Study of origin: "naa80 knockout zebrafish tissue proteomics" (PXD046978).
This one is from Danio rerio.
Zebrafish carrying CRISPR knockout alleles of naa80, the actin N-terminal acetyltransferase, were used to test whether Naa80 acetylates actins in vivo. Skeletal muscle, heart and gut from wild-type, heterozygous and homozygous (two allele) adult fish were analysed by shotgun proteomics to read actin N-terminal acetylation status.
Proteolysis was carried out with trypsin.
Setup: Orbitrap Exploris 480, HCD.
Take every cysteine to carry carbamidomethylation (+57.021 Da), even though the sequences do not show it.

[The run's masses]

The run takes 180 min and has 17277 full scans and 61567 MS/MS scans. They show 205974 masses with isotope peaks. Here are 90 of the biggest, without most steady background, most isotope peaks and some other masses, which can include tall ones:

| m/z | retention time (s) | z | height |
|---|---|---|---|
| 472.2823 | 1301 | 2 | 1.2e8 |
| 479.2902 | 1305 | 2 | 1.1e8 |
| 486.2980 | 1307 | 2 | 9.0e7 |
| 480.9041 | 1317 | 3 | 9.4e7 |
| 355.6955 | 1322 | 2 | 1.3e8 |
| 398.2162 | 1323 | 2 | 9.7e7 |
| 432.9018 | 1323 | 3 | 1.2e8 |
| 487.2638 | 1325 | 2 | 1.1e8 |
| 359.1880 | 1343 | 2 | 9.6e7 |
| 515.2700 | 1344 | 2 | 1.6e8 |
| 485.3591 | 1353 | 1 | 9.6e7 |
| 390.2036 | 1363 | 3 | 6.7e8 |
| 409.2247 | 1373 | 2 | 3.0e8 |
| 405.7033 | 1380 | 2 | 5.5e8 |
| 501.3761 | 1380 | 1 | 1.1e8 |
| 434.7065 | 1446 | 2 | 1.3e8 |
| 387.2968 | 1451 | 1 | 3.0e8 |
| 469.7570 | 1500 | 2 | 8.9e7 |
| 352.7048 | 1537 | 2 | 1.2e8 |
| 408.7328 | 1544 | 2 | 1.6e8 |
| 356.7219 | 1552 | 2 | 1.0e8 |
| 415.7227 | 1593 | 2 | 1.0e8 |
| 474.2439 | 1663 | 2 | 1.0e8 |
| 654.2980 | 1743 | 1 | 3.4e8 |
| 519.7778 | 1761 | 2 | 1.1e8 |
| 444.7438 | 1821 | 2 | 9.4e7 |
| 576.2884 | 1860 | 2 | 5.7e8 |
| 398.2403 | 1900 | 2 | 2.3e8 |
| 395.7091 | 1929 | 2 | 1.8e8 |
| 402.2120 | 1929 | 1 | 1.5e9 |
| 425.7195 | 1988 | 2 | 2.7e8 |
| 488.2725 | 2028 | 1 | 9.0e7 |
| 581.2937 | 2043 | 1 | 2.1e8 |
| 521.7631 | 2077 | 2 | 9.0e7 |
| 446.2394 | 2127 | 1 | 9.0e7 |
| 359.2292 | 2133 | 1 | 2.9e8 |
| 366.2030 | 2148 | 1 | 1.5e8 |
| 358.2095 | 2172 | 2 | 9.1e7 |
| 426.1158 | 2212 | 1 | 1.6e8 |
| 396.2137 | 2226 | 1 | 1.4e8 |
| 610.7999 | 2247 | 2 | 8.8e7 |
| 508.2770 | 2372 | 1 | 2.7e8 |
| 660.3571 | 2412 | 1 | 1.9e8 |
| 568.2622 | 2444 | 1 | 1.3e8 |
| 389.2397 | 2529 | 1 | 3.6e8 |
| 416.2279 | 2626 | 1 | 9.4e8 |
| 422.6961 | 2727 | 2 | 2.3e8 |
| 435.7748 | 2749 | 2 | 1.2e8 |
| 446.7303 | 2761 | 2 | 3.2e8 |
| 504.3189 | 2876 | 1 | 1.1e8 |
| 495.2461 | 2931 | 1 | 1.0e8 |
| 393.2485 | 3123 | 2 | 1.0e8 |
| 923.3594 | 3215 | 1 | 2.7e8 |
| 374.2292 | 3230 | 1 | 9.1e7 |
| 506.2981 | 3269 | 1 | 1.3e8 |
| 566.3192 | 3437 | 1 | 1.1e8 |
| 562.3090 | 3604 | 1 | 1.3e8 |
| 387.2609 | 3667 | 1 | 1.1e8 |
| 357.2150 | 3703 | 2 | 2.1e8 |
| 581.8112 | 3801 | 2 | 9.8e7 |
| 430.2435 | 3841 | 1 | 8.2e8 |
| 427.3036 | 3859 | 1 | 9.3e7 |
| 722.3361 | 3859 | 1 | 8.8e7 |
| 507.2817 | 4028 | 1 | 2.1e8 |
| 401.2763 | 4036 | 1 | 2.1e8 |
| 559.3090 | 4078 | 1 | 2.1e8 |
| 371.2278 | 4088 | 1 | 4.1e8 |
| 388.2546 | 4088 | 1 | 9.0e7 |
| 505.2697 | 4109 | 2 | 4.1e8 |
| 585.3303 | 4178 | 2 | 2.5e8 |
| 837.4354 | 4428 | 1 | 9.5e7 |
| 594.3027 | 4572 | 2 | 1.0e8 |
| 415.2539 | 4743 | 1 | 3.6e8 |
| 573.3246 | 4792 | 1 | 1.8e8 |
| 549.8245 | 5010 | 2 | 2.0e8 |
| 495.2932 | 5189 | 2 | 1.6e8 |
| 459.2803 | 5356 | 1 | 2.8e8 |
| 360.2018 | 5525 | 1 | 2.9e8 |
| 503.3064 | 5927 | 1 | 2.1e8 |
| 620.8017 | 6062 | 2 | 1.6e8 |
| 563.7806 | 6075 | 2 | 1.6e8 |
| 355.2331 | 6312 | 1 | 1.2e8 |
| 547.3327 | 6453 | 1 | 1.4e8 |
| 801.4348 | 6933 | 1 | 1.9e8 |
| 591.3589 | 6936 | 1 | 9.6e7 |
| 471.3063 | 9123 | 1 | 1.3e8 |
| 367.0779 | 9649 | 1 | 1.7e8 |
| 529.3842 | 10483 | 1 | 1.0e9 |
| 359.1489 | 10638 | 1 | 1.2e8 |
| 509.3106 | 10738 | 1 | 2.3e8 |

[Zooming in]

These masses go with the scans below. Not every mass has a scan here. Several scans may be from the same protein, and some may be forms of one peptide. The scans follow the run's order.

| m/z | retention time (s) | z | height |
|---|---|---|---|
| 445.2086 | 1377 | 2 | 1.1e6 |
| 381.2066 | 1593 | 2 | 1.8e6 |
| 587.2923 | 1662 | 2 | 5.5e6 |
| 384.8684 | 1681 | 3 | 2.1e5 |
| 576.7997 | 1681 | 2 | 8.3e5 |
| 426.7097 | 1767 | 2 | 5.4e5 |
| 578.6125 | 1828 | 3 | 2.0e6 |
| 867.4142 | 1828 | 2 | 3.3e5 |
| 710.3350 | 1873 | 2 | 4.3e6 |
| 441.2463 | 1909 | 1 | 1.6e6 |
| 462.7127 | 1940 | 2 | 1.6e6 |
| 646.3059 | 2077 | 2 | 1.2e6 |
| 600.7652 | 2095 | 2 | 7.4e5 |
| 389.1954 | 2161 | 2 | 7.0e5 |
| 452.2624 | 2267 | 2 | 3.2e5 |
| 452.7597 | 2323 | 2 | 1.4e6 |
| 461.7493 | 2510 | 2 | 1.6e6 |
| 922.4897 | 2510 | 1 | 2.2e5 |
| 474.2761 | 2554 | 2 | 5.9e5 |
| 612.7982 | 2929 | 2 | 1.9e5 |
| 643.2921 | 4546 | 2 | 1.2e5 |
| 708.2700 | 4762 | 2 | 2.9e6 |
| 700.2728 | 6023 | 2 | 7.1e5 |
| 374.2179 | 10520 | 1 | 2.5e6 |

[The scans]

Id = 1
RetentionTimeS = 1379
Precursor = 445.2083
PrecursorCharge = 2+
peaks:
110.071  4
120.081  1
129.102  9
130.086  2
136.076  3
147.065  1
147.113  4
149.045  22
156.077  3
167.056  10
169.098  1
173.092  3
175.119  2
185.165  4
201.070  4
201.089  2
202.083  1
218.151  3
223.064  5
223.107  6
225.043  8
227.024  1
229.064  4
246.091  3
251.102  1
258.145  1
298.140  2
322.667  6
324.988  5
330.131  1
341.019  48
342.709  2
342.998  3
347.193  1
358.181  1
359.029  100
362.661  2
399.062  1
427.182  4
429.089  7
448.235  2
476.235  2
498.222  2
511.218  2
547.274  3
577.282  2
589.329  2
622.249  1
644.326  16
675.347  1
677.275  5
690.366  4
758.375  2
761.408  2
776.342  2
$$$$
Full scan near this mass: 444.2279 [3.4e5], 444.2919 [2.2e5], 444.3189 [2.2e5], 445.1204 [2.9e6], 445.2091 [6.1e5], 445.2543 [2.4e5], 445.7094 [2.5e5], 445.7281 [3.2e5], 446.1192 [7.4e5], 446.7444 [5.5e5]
Peptide call: MNPAEEAK - probable, 90%
From: Uncharacterized protein isoform X1 (LOC100330485, A0A8M9PY66)
Peak assignments:
y1-H2O	129.102
y1-NH3	130.086
y1	147.113
y2	218.151
b2-NH3	229.064
b2	246.091
y6^2	322.667
y3	347.193
y4	476.235
y5	547.274
y6	644.326
y7	758.375

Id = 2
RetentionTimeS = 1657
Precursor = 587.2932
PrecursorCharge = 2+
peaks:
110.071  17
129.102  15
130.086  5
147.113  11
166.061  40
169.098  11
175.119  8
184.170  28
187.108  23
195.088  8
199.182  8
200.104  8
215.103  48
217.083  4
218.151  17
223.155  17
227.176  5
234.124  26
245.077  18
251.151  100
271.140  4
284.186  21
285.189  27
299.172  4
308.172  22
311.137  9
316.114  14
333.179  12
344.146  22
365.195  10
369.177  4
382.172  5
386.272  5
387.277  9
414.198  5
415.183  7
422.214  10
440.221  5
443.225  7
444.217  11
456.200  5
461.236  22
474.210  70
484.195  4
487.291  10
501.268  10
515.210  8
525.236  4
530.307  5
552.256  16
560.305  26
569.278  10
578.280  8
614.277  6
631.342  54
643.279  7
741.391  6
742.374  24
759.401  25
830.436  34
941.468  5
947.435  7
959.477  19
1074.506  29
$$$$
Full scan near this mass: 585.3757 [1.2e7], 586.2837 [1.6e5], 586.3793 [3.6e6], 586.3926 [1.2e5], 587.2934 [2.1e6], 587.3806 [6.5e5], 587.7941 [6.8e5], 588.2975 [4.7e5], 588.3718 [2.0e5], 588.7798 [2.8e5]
Peptide call: VDEAQAVQDAK - secure, 99%
From: Annexin A4 isoform X1 (anxa4, A0AC58GJ28)
Peak assignments:
y1-H2O	129.102
y1-NH3	130.086
y1	147.113
a2	187.108
internal AQ	200.104
b2	215.103
internal DE-CO	217.083
y2	218.151
internal DE	245.077
internal AQA	271.140
internal QAV	299.172
internal DEA	316.114
y3	333.179
b3	344.146
internal AVQD	414.198
b4	415.183
y4-H2O	443.225
y4	461.236
b5-H2O	525.236
y5	560.305
b6	614.277
y6	631.342
y7-H2O	741.391
y7-NH3	742.374
y7	759.401
y8	830.436
y9-H2O	941.468
y9	959.477
y10	1074.506

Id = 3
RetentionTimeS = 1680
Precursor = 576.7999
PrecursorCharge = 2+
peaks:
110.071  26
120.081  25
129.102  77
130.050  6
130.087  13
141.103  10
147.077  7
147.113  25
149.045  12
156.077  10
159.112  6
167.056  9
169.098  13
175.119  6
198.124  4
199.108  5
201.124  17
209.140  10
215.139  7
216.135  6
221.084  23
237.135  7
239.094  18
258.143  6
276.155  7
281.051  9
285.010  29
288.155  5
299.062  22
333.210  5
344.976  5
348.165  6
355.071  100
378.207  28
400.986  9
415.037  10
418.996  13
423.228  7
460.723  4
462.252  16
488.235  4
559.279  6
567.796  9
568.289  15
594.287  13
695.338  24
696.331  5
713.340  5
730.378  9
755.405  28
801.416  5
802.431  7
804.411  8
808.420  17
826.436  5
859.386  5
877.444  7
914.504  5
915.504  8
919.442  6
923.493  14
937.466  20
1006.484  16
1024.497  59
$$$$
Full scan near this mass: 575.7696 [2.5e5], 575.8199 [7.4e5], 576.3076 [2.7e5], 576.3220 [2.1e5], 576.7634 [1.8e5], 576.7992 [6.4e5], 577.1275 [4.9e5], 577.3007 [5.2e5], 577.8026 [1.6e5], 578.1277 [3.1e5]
Peptide call: KSELTGNFEK - secure, 99%
From: Annexin A4 isoform X1 (anxa4, A0AC58GJ28)
Peak assignments:
F immonium	120.081
y1-H2O	129.102
y1-NH3	130.087
y1	147.113
b2-H2O	198.124
b2-NH3	199.108
b2	216.135
y2-H2O	258.143
y2	276.155
y3	423.228
y8-NH3^2	460.723
p-H2O^2	567.796
p-NH3^2	568.289
y5	594.287
y6	695.338
b7-NH3	713.340
b7	730.378
y7	808.420
b8	877.444
y8	937.466
b9	1006.484
y9	1024.497

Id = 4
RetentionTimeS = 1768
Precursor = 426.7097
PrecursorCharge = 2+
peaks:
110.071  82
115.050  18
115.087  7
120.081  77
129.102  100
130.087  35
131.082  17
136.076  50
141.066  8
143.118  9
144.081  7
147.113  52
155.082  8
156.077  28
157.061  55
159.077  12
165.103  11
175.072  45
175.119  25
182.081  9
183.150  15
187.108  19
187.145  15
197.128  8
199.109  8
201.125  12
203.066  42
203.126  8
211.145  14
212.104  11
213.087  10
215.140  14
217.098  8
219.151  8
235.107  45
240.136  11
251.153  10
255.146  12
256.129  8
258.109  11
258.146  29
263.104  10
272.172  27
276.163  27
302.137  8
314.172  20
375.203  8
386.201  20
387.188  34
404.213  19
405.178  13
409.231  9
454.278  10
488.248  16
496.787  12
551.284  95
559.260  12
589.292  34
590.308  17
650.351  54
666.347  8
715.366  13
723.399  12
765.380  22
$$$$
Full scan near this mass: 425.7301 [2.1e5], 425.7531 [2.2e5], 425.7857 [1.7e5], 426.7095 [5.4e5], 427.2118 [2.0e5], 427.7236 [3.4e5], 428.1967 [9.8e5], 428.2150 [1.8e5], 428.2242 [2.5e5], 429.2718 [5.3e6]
Peptide call: SDVFQEK - secure, 98%
From: Uncharacterized protein isoform X1 (LOC100330485, A0A8M9PY66)
Peak assignments:
F immonium	120.081
y1-H2O	129.102
y1-NH3	130.087
y1	147.113
a2	175.072
b2	203.066
y2-H2O	258.146
b3	302.137
internal VFQ	375.203
y3-H2O	386.201
y3-NH3	387.188
y3	404.213
internal FQE	405.178
y4	551.284
y5	650.351
y6	765.380

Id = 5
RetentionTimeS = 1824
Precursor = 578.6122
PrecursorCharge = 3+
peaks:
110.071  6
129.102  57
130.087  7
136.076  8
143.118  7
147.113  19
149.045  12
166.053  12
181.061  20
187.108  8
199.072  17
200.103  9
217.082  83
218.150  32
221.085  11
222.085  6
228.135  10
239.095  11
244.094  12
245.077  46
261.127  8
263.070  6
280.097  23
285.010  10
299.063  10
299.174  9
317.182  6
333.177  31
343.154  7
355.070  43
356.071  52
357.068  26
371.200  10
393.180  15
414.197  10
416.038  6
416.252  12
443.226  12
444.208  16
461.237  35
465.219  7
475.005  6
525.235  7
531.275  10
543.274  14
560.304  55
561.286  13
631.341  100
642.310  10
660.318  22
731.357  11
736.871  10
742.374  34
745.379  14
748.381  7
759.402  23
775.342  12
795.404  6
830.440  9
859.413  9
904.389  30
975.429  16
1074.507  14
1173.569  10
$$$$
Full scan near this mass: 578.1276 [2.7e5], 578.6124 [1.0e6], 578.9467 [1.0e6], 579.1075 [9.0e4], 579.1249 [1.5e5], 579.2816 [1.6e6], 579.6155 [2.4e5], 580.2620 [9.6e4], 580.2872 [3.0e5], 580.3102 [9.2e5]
Against scan 2, the neutral mass is about 560.24 Da heavier. Recurring here: that scan's y2, y3, y4, y5, y6, y7, y8 and y10. Shifted by that mass: scan 2's b2 to 775.342 (b7 here), b3 to 904.389 (b8 here), b4 to 975.429 (b9 here).
Peptide call: DESTKVDEAQAVQDAK - secure, 99%
From: Annexin A4 isoform X1 (anxa4, A0AC58GJ28)
Peak assignments:
y1-H2O	129.102
y1-NH3	130.087
y1	147.113
internal AQ	200.103
a2	217.082
y2	218.150
internal VQ	228.135
internal QD	244.094
b2	245.077
internal QAV	299.174
internal STK	317.182
y3	333.177
y7-H2O^2	371.200
internal AVQD	414.197
internal STKV	416.252
y4-H2O	443.226
y4-NH3	444.208
y4	461.237
y5-NH3	543.274
y5	560.304
y6	631.341
b6-H2O	642.310
b6	660.318
y14-NH3^2	736.871
y7-NH3	742.374
y14^2	745.379
y7	759.402
b7	775.342
y8	830.440
b8	904.389
b9	975.429
y10	1074.507
y11	1173.569

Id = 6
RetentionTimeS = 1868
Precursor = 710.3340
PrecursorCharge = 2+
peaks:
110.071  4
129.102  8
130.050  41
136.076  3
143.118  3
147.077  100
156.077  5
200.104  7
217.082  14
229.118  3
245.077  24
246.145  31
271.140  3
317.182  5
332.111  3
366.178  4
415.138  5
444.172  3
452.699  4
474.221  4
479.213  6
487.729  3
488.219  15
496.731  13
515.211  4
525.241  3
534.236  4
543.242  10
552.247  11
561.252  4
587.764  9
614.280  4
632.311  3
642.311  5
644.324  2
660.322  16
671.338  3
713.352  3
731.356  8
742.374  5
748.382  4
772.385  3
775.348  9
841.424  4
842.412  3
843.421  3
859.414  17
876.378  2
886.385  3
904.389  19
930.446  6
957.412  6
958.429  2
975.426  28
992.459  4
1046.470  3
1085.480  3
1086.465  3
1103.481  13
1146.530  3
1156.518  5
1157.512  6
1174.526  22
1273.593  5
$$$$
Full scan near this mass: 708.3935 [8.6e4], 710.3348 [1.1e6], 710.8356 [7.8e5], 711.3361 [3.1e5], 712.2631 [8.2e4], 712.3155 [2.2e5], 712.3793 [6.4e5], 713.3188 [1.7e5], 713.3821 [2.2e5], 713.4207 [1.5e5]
Relative to scan 5, the neutral mass is about 314.16 Da lighter. Recurring here: scan 5's b2, b6, b7, b8 and b9. Moved by the same mass: that scan's y4 to 147.077 (y1 here), y5 to 246.145 (y2 here), y6 to 317.182 (y3 here), y11 to 859.414 (y8 here).
Peptide call: DESTKVDEAQAVQ - secure, 99%
From: Annexin A4 isoform X1 (anxa4, A0AC58GJ28)
Peak assignments:
y1-NH3	130.050
y1	147.077
internal AQ	200.104
a2	217.082
y2-NH3	229.118
b2	245.077
y2	246.145
internal AQA	271.140
y3	317.182
b3	332.111
internal DEAQ	444.172
b8^2	452.699
b9-H2O^2	479.213
b9^2	488.219
b5-H2O	543.242
b10^2	552.247
b5	561.252
b11^2	587.764
b6-H2O	642.311
b6	660.322
b7	775.348
y8	859.414
b8-H2O	886.385
b8	904.389
b9-H2O	957.412
b9	975.426
b10-H2O	1085.480
b10-NH3	1086.465
b10	1103.481
a11	1146.530
b11-H2O	1156.518
b11-H2O 13C	1157.512
b11	1174.526
b12	1273.593

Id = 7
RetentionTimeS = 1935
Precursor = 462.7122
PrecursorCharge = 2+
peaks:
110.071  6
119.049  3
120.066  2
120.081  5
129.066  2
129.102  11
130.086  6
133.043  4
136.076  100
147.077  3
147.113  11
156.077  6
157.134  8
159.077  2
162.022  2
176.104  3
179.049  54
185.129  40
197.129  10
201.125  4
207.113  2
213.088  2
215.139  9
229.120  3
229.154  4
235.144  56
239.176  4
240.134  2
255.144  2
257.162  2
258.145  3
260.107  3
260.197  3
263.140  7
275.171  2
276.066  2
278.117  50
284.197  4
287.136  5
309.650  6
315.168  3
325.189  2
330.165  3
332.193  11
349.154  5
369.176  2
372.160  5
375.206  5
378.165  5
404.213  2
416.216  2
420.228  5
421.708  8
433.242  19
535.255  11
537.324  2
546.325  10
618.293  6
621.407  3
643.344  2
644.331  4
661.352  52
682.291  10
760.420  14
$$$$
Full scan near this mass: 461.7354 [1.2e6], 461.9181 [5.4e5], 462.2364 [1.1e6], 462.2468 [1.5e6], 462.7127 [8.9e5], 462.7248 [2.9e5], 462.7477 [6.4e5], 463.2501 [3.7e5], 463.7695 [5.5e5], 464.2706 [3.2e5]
Peptide call: ELM(ox)DCLK - probable, 90%
From: Annexin A4 isoform X1 (anxa4, A0AC58GJ28)
Peak assignments:
y1-H2O	129.102
y1-NH3	130.086
C(cam) immonium	133.043
y1	147.113
a2	215.139
y2	260.197
b3-H2O	372.160
y3	420.228
y4	535.255
y5-CH4SO	618.293
y5	682.291

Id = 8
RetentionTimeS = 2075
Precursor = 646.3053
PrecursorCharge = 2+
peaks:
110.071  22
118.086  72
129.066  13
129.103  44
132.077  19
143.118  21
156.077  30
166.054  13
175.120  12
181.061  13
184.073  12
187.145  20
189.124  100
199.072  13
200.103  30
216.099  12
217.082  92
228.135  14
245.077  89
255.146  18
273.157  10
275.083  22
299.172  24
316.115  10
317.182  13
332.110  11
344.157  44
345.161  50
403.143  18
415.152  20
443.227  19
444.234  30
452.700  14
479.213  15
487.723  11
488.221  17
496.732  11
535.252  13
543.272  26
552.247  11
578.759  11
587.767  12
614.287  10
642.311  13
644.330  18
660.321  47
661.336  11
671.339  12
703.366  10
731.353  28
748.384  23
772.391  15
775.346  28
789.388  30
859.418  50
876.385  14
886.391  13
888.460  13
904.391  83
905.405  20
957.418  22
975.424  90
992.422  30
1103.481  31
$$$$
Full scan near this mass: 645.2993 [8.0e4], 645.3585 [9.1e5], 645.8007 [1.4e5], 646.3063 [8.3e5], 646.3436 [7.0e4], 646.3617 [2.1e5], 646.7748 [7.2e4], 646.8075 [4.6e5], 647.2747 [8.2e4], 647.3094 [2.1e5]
Against scan 6, this peptide measures about 128.06 Da lighter. Recurring here: that scan's b7, b8, b8^2, b9, b9^2, b10, b10^2 and b11^2. Moved by the same mass: scan 6's y2 to 118.086 (y1 here), y3 to 189.124 (y2 here), y8 to 731.353 (y7 here).
Peptide call: DESTKVDEAQAV - secure, 99%
From: Annexin A4 isoform X1 (anxa4, A0AC58GJ28)
Peak assignments:
y1	118.086
y2	189.124
internal AQ	200.103
a2	217.082
b2	245.077
y3-H2O	299.172
internal DEA	316.115
y3	317.182
b3	332.110
b4-H2O	415.152
b8^2	452.700
b9-H2O^2	479.213
b9^2	488.221
b10^2	552.247
b11-H2O^2	578.759
b11^2	587.767
b6-H2O	642.311
b6	660.321
y7	731.353
b7	775.346
b8	904.391
b9-H2O	957.418
b9	975.424
b10	1103.481

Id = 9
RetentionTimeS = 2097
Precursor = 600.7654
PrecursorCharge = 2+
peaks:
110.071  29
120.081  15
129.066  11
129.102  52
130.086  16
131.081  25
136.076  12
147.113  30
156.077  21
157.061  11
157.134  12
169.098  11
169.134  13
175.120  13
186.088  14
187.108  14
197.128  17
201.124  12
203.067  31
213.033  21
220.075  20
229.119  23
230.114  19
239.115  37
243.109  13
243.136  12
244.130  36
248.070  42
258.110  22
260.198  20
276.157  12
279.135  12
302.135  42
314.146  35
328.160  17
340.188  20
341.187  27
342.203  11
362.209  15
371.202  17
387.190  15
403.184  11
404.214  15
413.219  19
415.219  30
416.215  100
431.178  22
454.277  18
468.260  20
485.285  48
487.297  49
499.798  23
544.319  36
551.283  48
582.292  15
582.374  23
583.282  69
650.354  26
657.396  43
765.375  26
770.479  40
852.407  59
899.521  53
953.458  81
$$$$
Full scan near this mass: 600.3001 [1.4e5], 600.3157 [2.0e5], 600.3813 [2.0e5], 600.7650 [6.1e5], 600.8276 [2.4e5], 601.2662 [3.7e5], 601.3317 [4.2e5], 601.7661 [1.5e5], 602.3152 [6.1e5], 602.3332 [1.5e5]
Against scan 4, this peptide measures about 348.11 Da heavier. The peaks in common include that scan's y1, y3, y4, y5 and y6.
Peptide call: SCTSDVFQEK - secure, 99%
From: Uncharacterized protein isoform X1 (LOC100330485, A0A8M9PY66)
Peak assignments:
F immonium	120.081
y1-H2O	129.102
y1-NH3	130.086
y1	147.113
a2	220.075
b2	248.070
y2	276.157
internal SDV	302.135
y3-NH3	387.190
internal TSDV	403.184
y3	404.214
y4	551.283
y5	650.354
y6	765.375
y7	852.407
y8	953.458

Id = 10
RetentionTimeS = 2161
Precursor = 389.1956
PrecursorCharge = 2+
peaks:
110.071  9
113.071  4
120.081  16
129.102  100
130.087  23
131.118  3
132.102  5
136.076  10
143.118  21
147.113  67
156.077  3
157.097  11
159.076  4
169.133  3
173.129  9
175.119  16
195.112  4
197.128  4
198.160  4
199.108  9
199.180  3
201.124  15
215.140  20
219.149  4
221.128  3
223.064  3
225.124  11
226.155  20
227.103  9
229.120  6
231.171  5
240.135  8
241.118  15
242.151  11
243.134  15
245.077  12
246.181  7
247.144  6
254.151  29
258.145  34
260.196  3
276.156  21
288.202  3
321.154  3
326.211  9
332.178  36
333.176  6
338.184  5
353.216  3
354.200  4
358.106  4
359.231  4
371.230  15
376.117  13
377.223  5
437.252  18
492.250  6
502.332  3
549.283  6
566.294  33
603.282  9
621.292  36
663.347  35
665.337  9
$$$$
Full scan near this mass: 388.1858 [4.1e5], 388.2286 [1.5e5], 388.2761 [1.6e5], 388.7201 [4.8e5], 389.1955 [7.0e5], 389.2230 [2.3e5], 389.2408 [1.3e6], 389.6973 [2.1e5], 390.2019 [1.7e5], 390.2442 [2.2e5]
Peptide call: GVEDMVK - secure, 99%
From: Uncharacterized protein isoform X1 (LOC100330485, A0A8M9PY66)
Peak assignments:
a2	129.102
y1-NH3	130.087
y1	147.113
b2	157.097
y2	246.181
a3	258.145
internal EDM-H2O	358.106
internal EDM	376.117
y3	377.223
y4	492.250
y5-H2O	603.282
y5	621.292

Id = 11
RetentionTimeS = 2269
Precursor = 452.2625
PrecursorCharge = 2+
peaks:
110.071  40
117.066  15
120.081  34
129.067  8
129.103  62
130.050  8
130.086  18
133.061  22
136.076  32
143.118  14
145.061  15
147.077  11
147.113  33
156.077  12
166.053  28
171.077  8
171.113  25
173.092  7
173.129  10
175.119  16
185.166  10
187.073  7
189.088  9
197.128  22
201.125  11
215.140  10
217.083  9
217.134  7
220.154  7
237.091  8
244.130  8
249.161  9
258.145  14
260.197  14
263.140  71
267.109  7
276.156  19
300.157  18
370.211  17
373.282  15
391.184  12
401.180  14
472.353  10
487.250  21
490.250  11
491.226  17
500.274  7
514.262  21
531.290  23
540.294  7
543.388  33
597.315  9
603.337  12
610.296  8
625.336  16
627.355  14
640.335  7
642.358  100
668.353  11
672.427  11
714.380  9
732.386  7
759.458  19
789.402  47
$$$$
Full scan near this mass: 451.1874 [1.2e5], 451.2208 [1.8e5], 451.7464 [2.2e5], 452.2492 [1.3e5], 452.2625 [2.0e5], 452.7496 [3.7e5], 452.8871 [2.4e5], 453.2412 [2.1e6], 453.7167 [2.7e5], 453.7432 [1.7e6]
Peptide call: GSSEAVLLK - secure, 99%
From: Uncharacterized protein isoform X1 (LOC100330485, A0A8M9PY66)
Peak assignments:
a2	117.066
y1-H2O	129.103
y1-NH3	130.086
b2	145.061
y1	147.113
y2	260.197
y3	373.282
y4	472.353
y5	543.388
y6	672.427
y7	759.458

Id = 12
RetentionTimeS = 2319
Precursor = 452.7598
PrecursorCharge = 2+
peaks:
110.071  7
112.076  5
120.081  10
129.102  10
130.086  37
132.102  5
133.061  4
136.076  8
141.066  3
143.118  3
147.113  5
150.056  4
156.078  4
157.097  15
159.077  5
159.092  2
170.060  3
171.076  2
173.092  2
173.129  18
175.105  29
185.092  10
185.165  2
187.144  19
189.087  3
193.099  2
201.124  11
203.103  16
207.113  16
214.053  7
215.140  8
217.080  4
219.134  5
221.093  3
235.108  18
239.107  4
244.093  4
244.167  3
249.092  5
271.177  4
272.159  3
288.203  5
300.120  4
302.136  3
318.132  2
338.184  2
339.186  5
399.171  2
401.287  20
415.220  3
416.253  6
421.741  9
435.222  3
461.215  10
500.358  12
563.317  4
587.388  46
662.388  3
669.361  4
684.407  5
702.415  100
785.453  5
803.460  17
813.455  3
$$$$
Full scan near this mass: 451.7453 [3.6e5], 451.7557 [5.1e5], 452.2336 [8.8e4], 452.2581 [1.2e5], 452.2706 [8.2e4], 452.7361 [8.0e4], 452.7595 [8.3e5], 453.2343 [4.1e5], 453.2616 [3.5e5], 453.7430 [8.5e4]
Peptide call: TTDSVLIR - secure, 99%
From: Annexin A4 isoform X1 (anxa4, A0AC58GJ28)
Peak assignments:
a2	175.105
b2-H2O	185.092
internal TD-CO	189.087
b2	203.103
internal TD	217.080
y2-NH3	271.177
y2	288.203
b3-H2O	300.120
internal DSV	302.136
b3	318.132
y3	401.287
internal DSVL	415.220
y4	500.358
y5	587.388
y6-H2O	684.407
y6	702.415
y7-H2O	785.453
y7	803.460

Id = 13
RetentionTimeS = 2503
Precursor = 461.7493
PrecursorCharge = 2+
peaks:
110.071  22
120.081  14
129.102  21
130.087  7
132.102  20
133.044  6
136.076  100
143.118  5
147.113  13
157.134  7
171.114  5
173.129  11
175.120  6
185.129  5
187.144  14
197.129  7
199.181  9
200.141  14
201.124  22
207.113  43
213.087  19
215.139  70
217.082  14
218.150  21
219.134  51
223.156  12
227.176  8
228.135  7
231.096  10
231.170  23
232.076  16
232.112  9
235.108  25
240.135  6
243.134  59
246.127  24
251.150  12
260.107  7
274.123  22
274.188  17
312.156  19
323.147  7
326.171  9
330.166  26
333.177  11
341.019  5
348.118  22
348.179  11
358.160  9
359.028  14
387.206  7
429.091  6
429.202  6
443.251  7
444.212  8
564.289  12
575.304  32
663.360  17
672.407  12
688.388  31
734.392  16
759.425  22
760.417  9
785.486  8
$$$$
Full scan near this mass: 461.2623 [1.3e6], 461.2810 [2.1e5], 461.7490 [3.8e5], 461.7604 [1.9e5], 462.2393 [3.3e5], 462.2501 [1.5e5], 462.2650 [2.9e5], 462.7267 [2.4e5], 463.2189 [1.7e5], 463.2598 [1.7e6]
Peptide call: YAIIEDAK - secure, 99%
From: Uncharacterized protein isoform X1 (LOC100330485, A0A8M9PY66)
Peak assignments:
y1-H2O	129.102
y1-NH3	130.087
Y immonium	136.076
y1	147.113
y2-H2O	200.141
y2-NH3	201.124
a2	207.113
y2	218.150
b2	235.108
y3	333.177
internal IED	358.160
internal IEDA	429.202
y4-H2O	444.212
y5	575.304
y6	688.388
y7	759.425

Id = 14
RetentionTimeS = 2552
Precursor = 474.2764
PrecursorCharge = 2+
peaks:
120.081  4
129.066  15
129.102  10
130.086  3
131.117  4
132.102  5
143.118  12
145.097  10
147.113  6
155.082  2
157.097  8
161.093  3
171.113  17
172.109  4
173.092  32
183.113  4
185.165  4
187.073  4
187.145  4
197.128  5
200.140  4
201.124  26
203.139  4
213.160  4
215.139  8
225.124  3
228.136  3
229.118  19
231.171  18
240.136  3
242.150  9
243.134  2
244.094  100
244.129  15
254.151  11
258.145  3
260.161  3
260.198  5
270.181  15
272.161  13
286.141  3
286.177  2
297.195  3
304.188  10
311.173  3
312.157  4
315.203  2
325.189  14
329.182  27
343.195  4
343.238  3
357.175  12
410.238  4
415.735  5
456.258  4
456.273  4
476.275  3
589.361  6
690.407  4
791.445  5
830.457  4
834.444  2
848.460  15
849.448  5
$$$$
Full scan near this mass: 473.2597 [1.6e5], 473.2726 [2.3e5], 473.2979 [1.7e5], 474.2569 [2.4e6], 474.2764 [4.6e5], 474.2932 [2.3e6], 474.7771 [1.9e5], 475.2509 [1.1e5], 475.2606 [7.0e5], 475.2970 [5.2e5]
Peptide call: VGTTLDTLK - secure, 99%
From: Uncharacterized protein isoform X1 (LOC100330485, A0A8M9PY66)
Peak assignments:
a2	129.102
y1-NH3	130.086
y1	147.113
b2	157.097
b3-H2O	240.136
b3	258.145
y2	260.198
y5-H2O^2	286.177
y3-H2O	343.238
y8-H2O^2	415.735
y4	476.275
y5	589.361
y6	690.407
y7	791.445
y8-H2O	830.457
y8	848.460

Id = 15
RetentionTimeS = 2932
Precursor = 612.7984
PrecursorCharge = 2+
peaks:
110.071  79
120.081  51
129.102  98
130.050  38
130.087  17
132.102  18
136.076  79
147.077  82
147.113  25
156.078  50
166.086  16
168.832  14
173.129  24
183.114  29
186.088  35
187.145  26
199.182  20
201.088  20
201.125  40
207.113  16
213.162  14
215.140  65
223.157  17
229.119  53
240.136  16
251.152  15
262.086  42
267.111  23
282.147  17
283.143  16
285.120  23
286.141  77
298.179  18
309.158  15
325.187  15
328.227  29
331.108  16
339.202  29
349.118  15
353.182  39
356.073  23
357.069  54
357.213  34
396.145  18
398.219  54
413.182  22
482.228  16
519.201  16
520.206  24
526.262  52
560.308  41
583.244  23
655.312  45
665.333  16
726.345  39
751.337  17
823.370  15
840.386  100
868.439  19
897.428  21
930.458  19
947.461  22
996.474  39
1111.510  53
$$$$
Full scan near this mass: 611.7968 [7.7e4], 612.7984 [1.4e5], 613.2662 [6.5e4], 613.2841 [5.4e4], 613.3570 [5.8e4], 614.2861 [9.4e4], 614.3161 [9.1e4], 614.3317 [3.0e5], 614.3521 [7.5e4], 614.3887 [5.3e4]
Peptide call: IDGVNAELQEH - secure, 99%
From: Uncharacterized protein isoform X1 (LOC100330485, A0A8M9PY66)
Peak assignments:
H immonium	110.071
y1	156.078
a2	201.125
b2	229.119
y2-H2O	267.111
y2	285.120
b3	286.141
y3-NH3	396.145
y3	413.182
b5-NH3	482.228
y4	526.262
y5	655.312
y6	726.345
y7-NH3	823.370
y7	840.386
y9	996.474
y10	1111.510

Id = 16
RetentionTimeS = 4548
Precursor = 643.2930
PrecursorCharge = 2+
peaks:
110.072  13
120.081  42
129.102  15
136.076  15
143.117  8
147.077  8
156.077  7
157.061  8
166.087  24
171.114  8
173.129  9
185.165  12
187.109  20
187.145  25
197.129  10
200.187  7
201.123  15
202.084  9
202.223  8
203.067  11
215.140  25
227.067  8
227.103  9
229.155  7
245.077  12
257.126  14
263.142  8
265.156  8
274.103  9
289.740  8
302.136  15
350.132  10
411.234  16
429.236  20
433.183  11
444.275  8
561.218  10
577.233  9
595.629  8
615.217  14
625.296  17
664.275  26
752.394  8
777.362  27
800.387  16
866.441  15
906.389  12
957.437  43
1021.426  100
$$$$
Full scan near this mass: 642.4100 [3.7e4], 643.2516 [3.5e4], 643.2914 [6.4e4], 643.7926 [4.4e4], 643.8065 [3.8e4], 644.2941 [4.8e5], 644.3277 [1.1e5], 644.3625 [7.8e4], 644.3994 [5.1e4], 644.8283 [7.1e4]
Peptide call: REM(ox)SGSLEDVF - secure, 99%
From: Annexin A4 isoform X1 (anxa4, A0AC58GJ28)
Peak assignments:
F immonium	120.081
y1	166.087
y2	265.156
b3	433.183
b5	577.233
b6	664.275
b7	777.362
b8	906.389
b9	1021.426

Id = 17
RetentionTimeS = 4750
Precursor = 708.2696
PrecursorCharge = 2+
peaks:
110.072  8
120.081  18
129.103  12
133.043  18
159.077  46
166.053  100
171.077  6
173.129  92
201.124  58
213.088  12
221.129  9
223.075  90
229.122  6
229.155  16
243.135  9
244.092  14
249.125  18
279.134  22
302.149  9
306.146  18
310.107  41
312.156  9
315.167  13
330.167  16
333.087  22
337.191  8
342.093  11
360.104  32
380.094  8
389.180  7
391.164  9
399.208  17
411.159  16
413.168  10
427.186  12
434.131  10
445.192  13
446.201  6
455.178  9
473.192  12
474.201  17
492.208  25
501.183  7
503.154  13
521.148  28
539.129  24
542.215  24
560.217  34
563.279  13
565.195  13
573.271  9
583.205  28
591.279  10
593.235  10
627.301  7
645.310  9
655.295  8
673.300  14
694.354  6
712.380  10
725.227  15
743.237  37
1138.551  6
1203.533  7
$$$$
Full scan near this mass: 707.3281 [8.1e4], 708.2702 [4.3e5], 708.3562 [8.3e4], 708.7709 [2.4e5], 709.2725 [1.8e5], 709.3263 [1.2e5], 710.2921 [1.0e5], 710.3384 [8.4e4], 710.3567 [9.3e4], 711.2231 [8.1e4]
Peptide call: SLEDDICGDTSGM(ox) - secure, 99%
From: Annexin A4 isoform X1 (anxa4, A0AC58GJ28)
Peak assignments:
C(cam) immonium	133.043
y2-CH4SO	159.077
y1	166.053
a2	173.129
b2	201.124
y2	223.075
internal LE	243.135
y3	310.107
b3-H2O	312.156
b3	330.167
internal CGD	333.087
internal EDD-H2O	342.093
internal EDD	360.104
y4	411.159
b4-H2O	427.186
internal CGDT	434.131
b4	445.192
internal LEDD	473.192
b5-H2O	542.215
b5	560.217
y6-H2O	565.195
y6	583.205
a6	645.310
b6-H2O	655.295
b6	673.300
y7-H2O	725.227
y7	743.237

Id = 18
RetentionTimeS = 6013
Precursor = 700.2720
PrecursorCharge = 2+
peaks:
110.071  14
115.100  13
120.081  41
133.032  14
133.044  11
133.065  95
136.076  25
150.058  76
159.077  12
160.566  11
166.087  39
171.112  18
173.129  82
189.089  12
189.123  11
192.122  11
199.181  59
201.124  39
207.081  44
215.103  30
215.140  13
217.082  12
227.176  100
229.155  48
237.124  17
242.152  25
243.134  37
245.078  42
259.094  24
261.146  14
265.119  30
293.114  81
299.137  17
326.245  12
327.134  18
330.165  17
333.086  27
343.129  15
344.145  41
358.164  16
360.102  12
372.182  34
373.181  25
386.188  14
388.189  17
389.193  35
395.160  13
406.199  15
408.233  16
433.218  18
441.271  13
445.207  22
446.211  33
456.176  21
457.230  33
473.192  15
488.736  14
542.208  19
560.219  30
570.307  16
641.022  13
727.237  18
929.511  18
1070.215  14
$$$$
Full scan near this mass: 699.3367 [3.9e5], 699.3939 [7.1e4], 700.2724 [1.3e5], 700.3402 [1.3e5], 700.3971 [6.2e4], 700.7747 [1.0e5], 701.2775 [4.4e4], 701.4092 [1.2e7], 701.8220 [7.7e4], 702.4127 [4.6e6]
Relative to scan 17, this peptide measures about 16.00 Da lighter. Shared peaks include that scan's b2, b3 and b5. Moved by the same mass: scan 17's y1 to 150.058, y2 to 207.081, y4 to 395.160, y7 to 727.237.
Peptide call: SLEDDICGDTSGM - secure, 99%
From: Annexin A4 isoform X1 (anxa4, A0AC58GJ28)
Peak assignments:
C(cam) immonium	133.044
y1	150.058
a2	173.129
b2	201.124
y2	207.081
b3	330.165
y4	395.160
b5-H2O	542.208
b5	560.219
y7	727.237

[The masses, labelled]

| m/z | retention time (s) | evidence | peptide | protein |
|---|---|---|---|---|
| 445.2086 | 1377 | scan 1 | MNPAEEAK | Uncharacterized protein isoform X1 (A0A8M9PY66) |
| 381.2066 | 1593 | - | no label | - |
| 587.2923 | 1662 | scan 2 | VDEAQAVQDAK | anxa4 |
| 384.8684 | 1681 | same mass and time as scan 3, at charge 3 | KSELTGNFEK | anxa4 |
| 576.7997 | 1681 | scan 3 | KSELTGNFEK | anxa4 |
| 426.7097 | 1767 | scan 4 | SDVFQEK | Uncharacterized protein isoform X1 (A0A8M9PY66) |
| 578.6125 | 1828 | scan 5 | DESTKVDEAQAVQDAK | anxa4 |
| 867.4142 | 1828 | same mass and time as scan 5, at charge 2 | DESTKVDEAQAVQDAK | anxa4 |
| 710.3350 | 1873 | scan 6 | DESTKVDEAQAVQ | anxa4 |
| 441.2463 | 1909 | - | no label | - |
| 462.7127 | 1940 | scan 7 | ELM(ox)DCLK | anxa4 |
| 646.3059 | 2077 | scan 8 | DESTKVDEAQAV | anxa4 |
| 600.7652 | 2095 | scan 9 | SCTSDVFQEK | Uncharacterized protein isoform X1 (A0A8M9PY66) |
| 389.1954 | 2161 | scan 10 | GVEDMVK | Uncharacterized protein isoform X1 (A0A8M9PY66) |
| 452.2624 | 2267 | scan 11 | GSSEAVLLK | Uncharacterized protein isoform X1 (A0A8M9PY66) |
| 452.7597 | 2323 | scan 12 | TTDSVLIR | anxa4 |
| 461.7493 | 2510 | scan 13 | YAIIEDAK | Uncharacterized protein isoform X1 (A0A8M9PY66) |
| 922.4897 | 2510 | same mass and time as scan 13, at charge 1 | YAIIEDAK | Uncharacterized protein isoform X1 (A0A8M9PY66) |
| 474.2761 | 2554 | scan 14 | VGTTLDTLK | Uncharacterized protein isoform X1 (A0A8M9PY66) |
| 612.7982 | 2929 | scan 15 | IDGVNAELQEH | Uncharacterized protein isoform X1 (A0A8M9PY66) |
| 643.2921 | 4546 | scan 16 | REM(ox)SGSLEDVF | anxa4 |
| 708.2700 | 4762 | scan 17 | SLEDDICGDTSGM(ox) | anxa4 |
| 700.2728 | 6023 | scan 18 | SLEDDICGDTSGM | anxa4 |
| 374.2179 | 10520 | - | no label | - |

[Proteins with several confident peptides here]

- Scans 1, 4, 9, 10, 11, 13, 14 and 15: 8 peptides of Uncharacterized protein isoform X1 (LOC100330485, A0A8M9PY66). These scans cover residues 84-92, 137-143, 154-163, 205-215, 234-249 and 325-333 of its 427 residues.
- Scans 2, 3, 5, 6, 7, 8, 12, 16, 17 and 18: 9 peptides of Annexin A4 isoform X1 (anxa4, A0AC58GJ28). These scans cover residues 65-80, 137-149, 163-178, 228-238 and 265-272 of its 321 residues.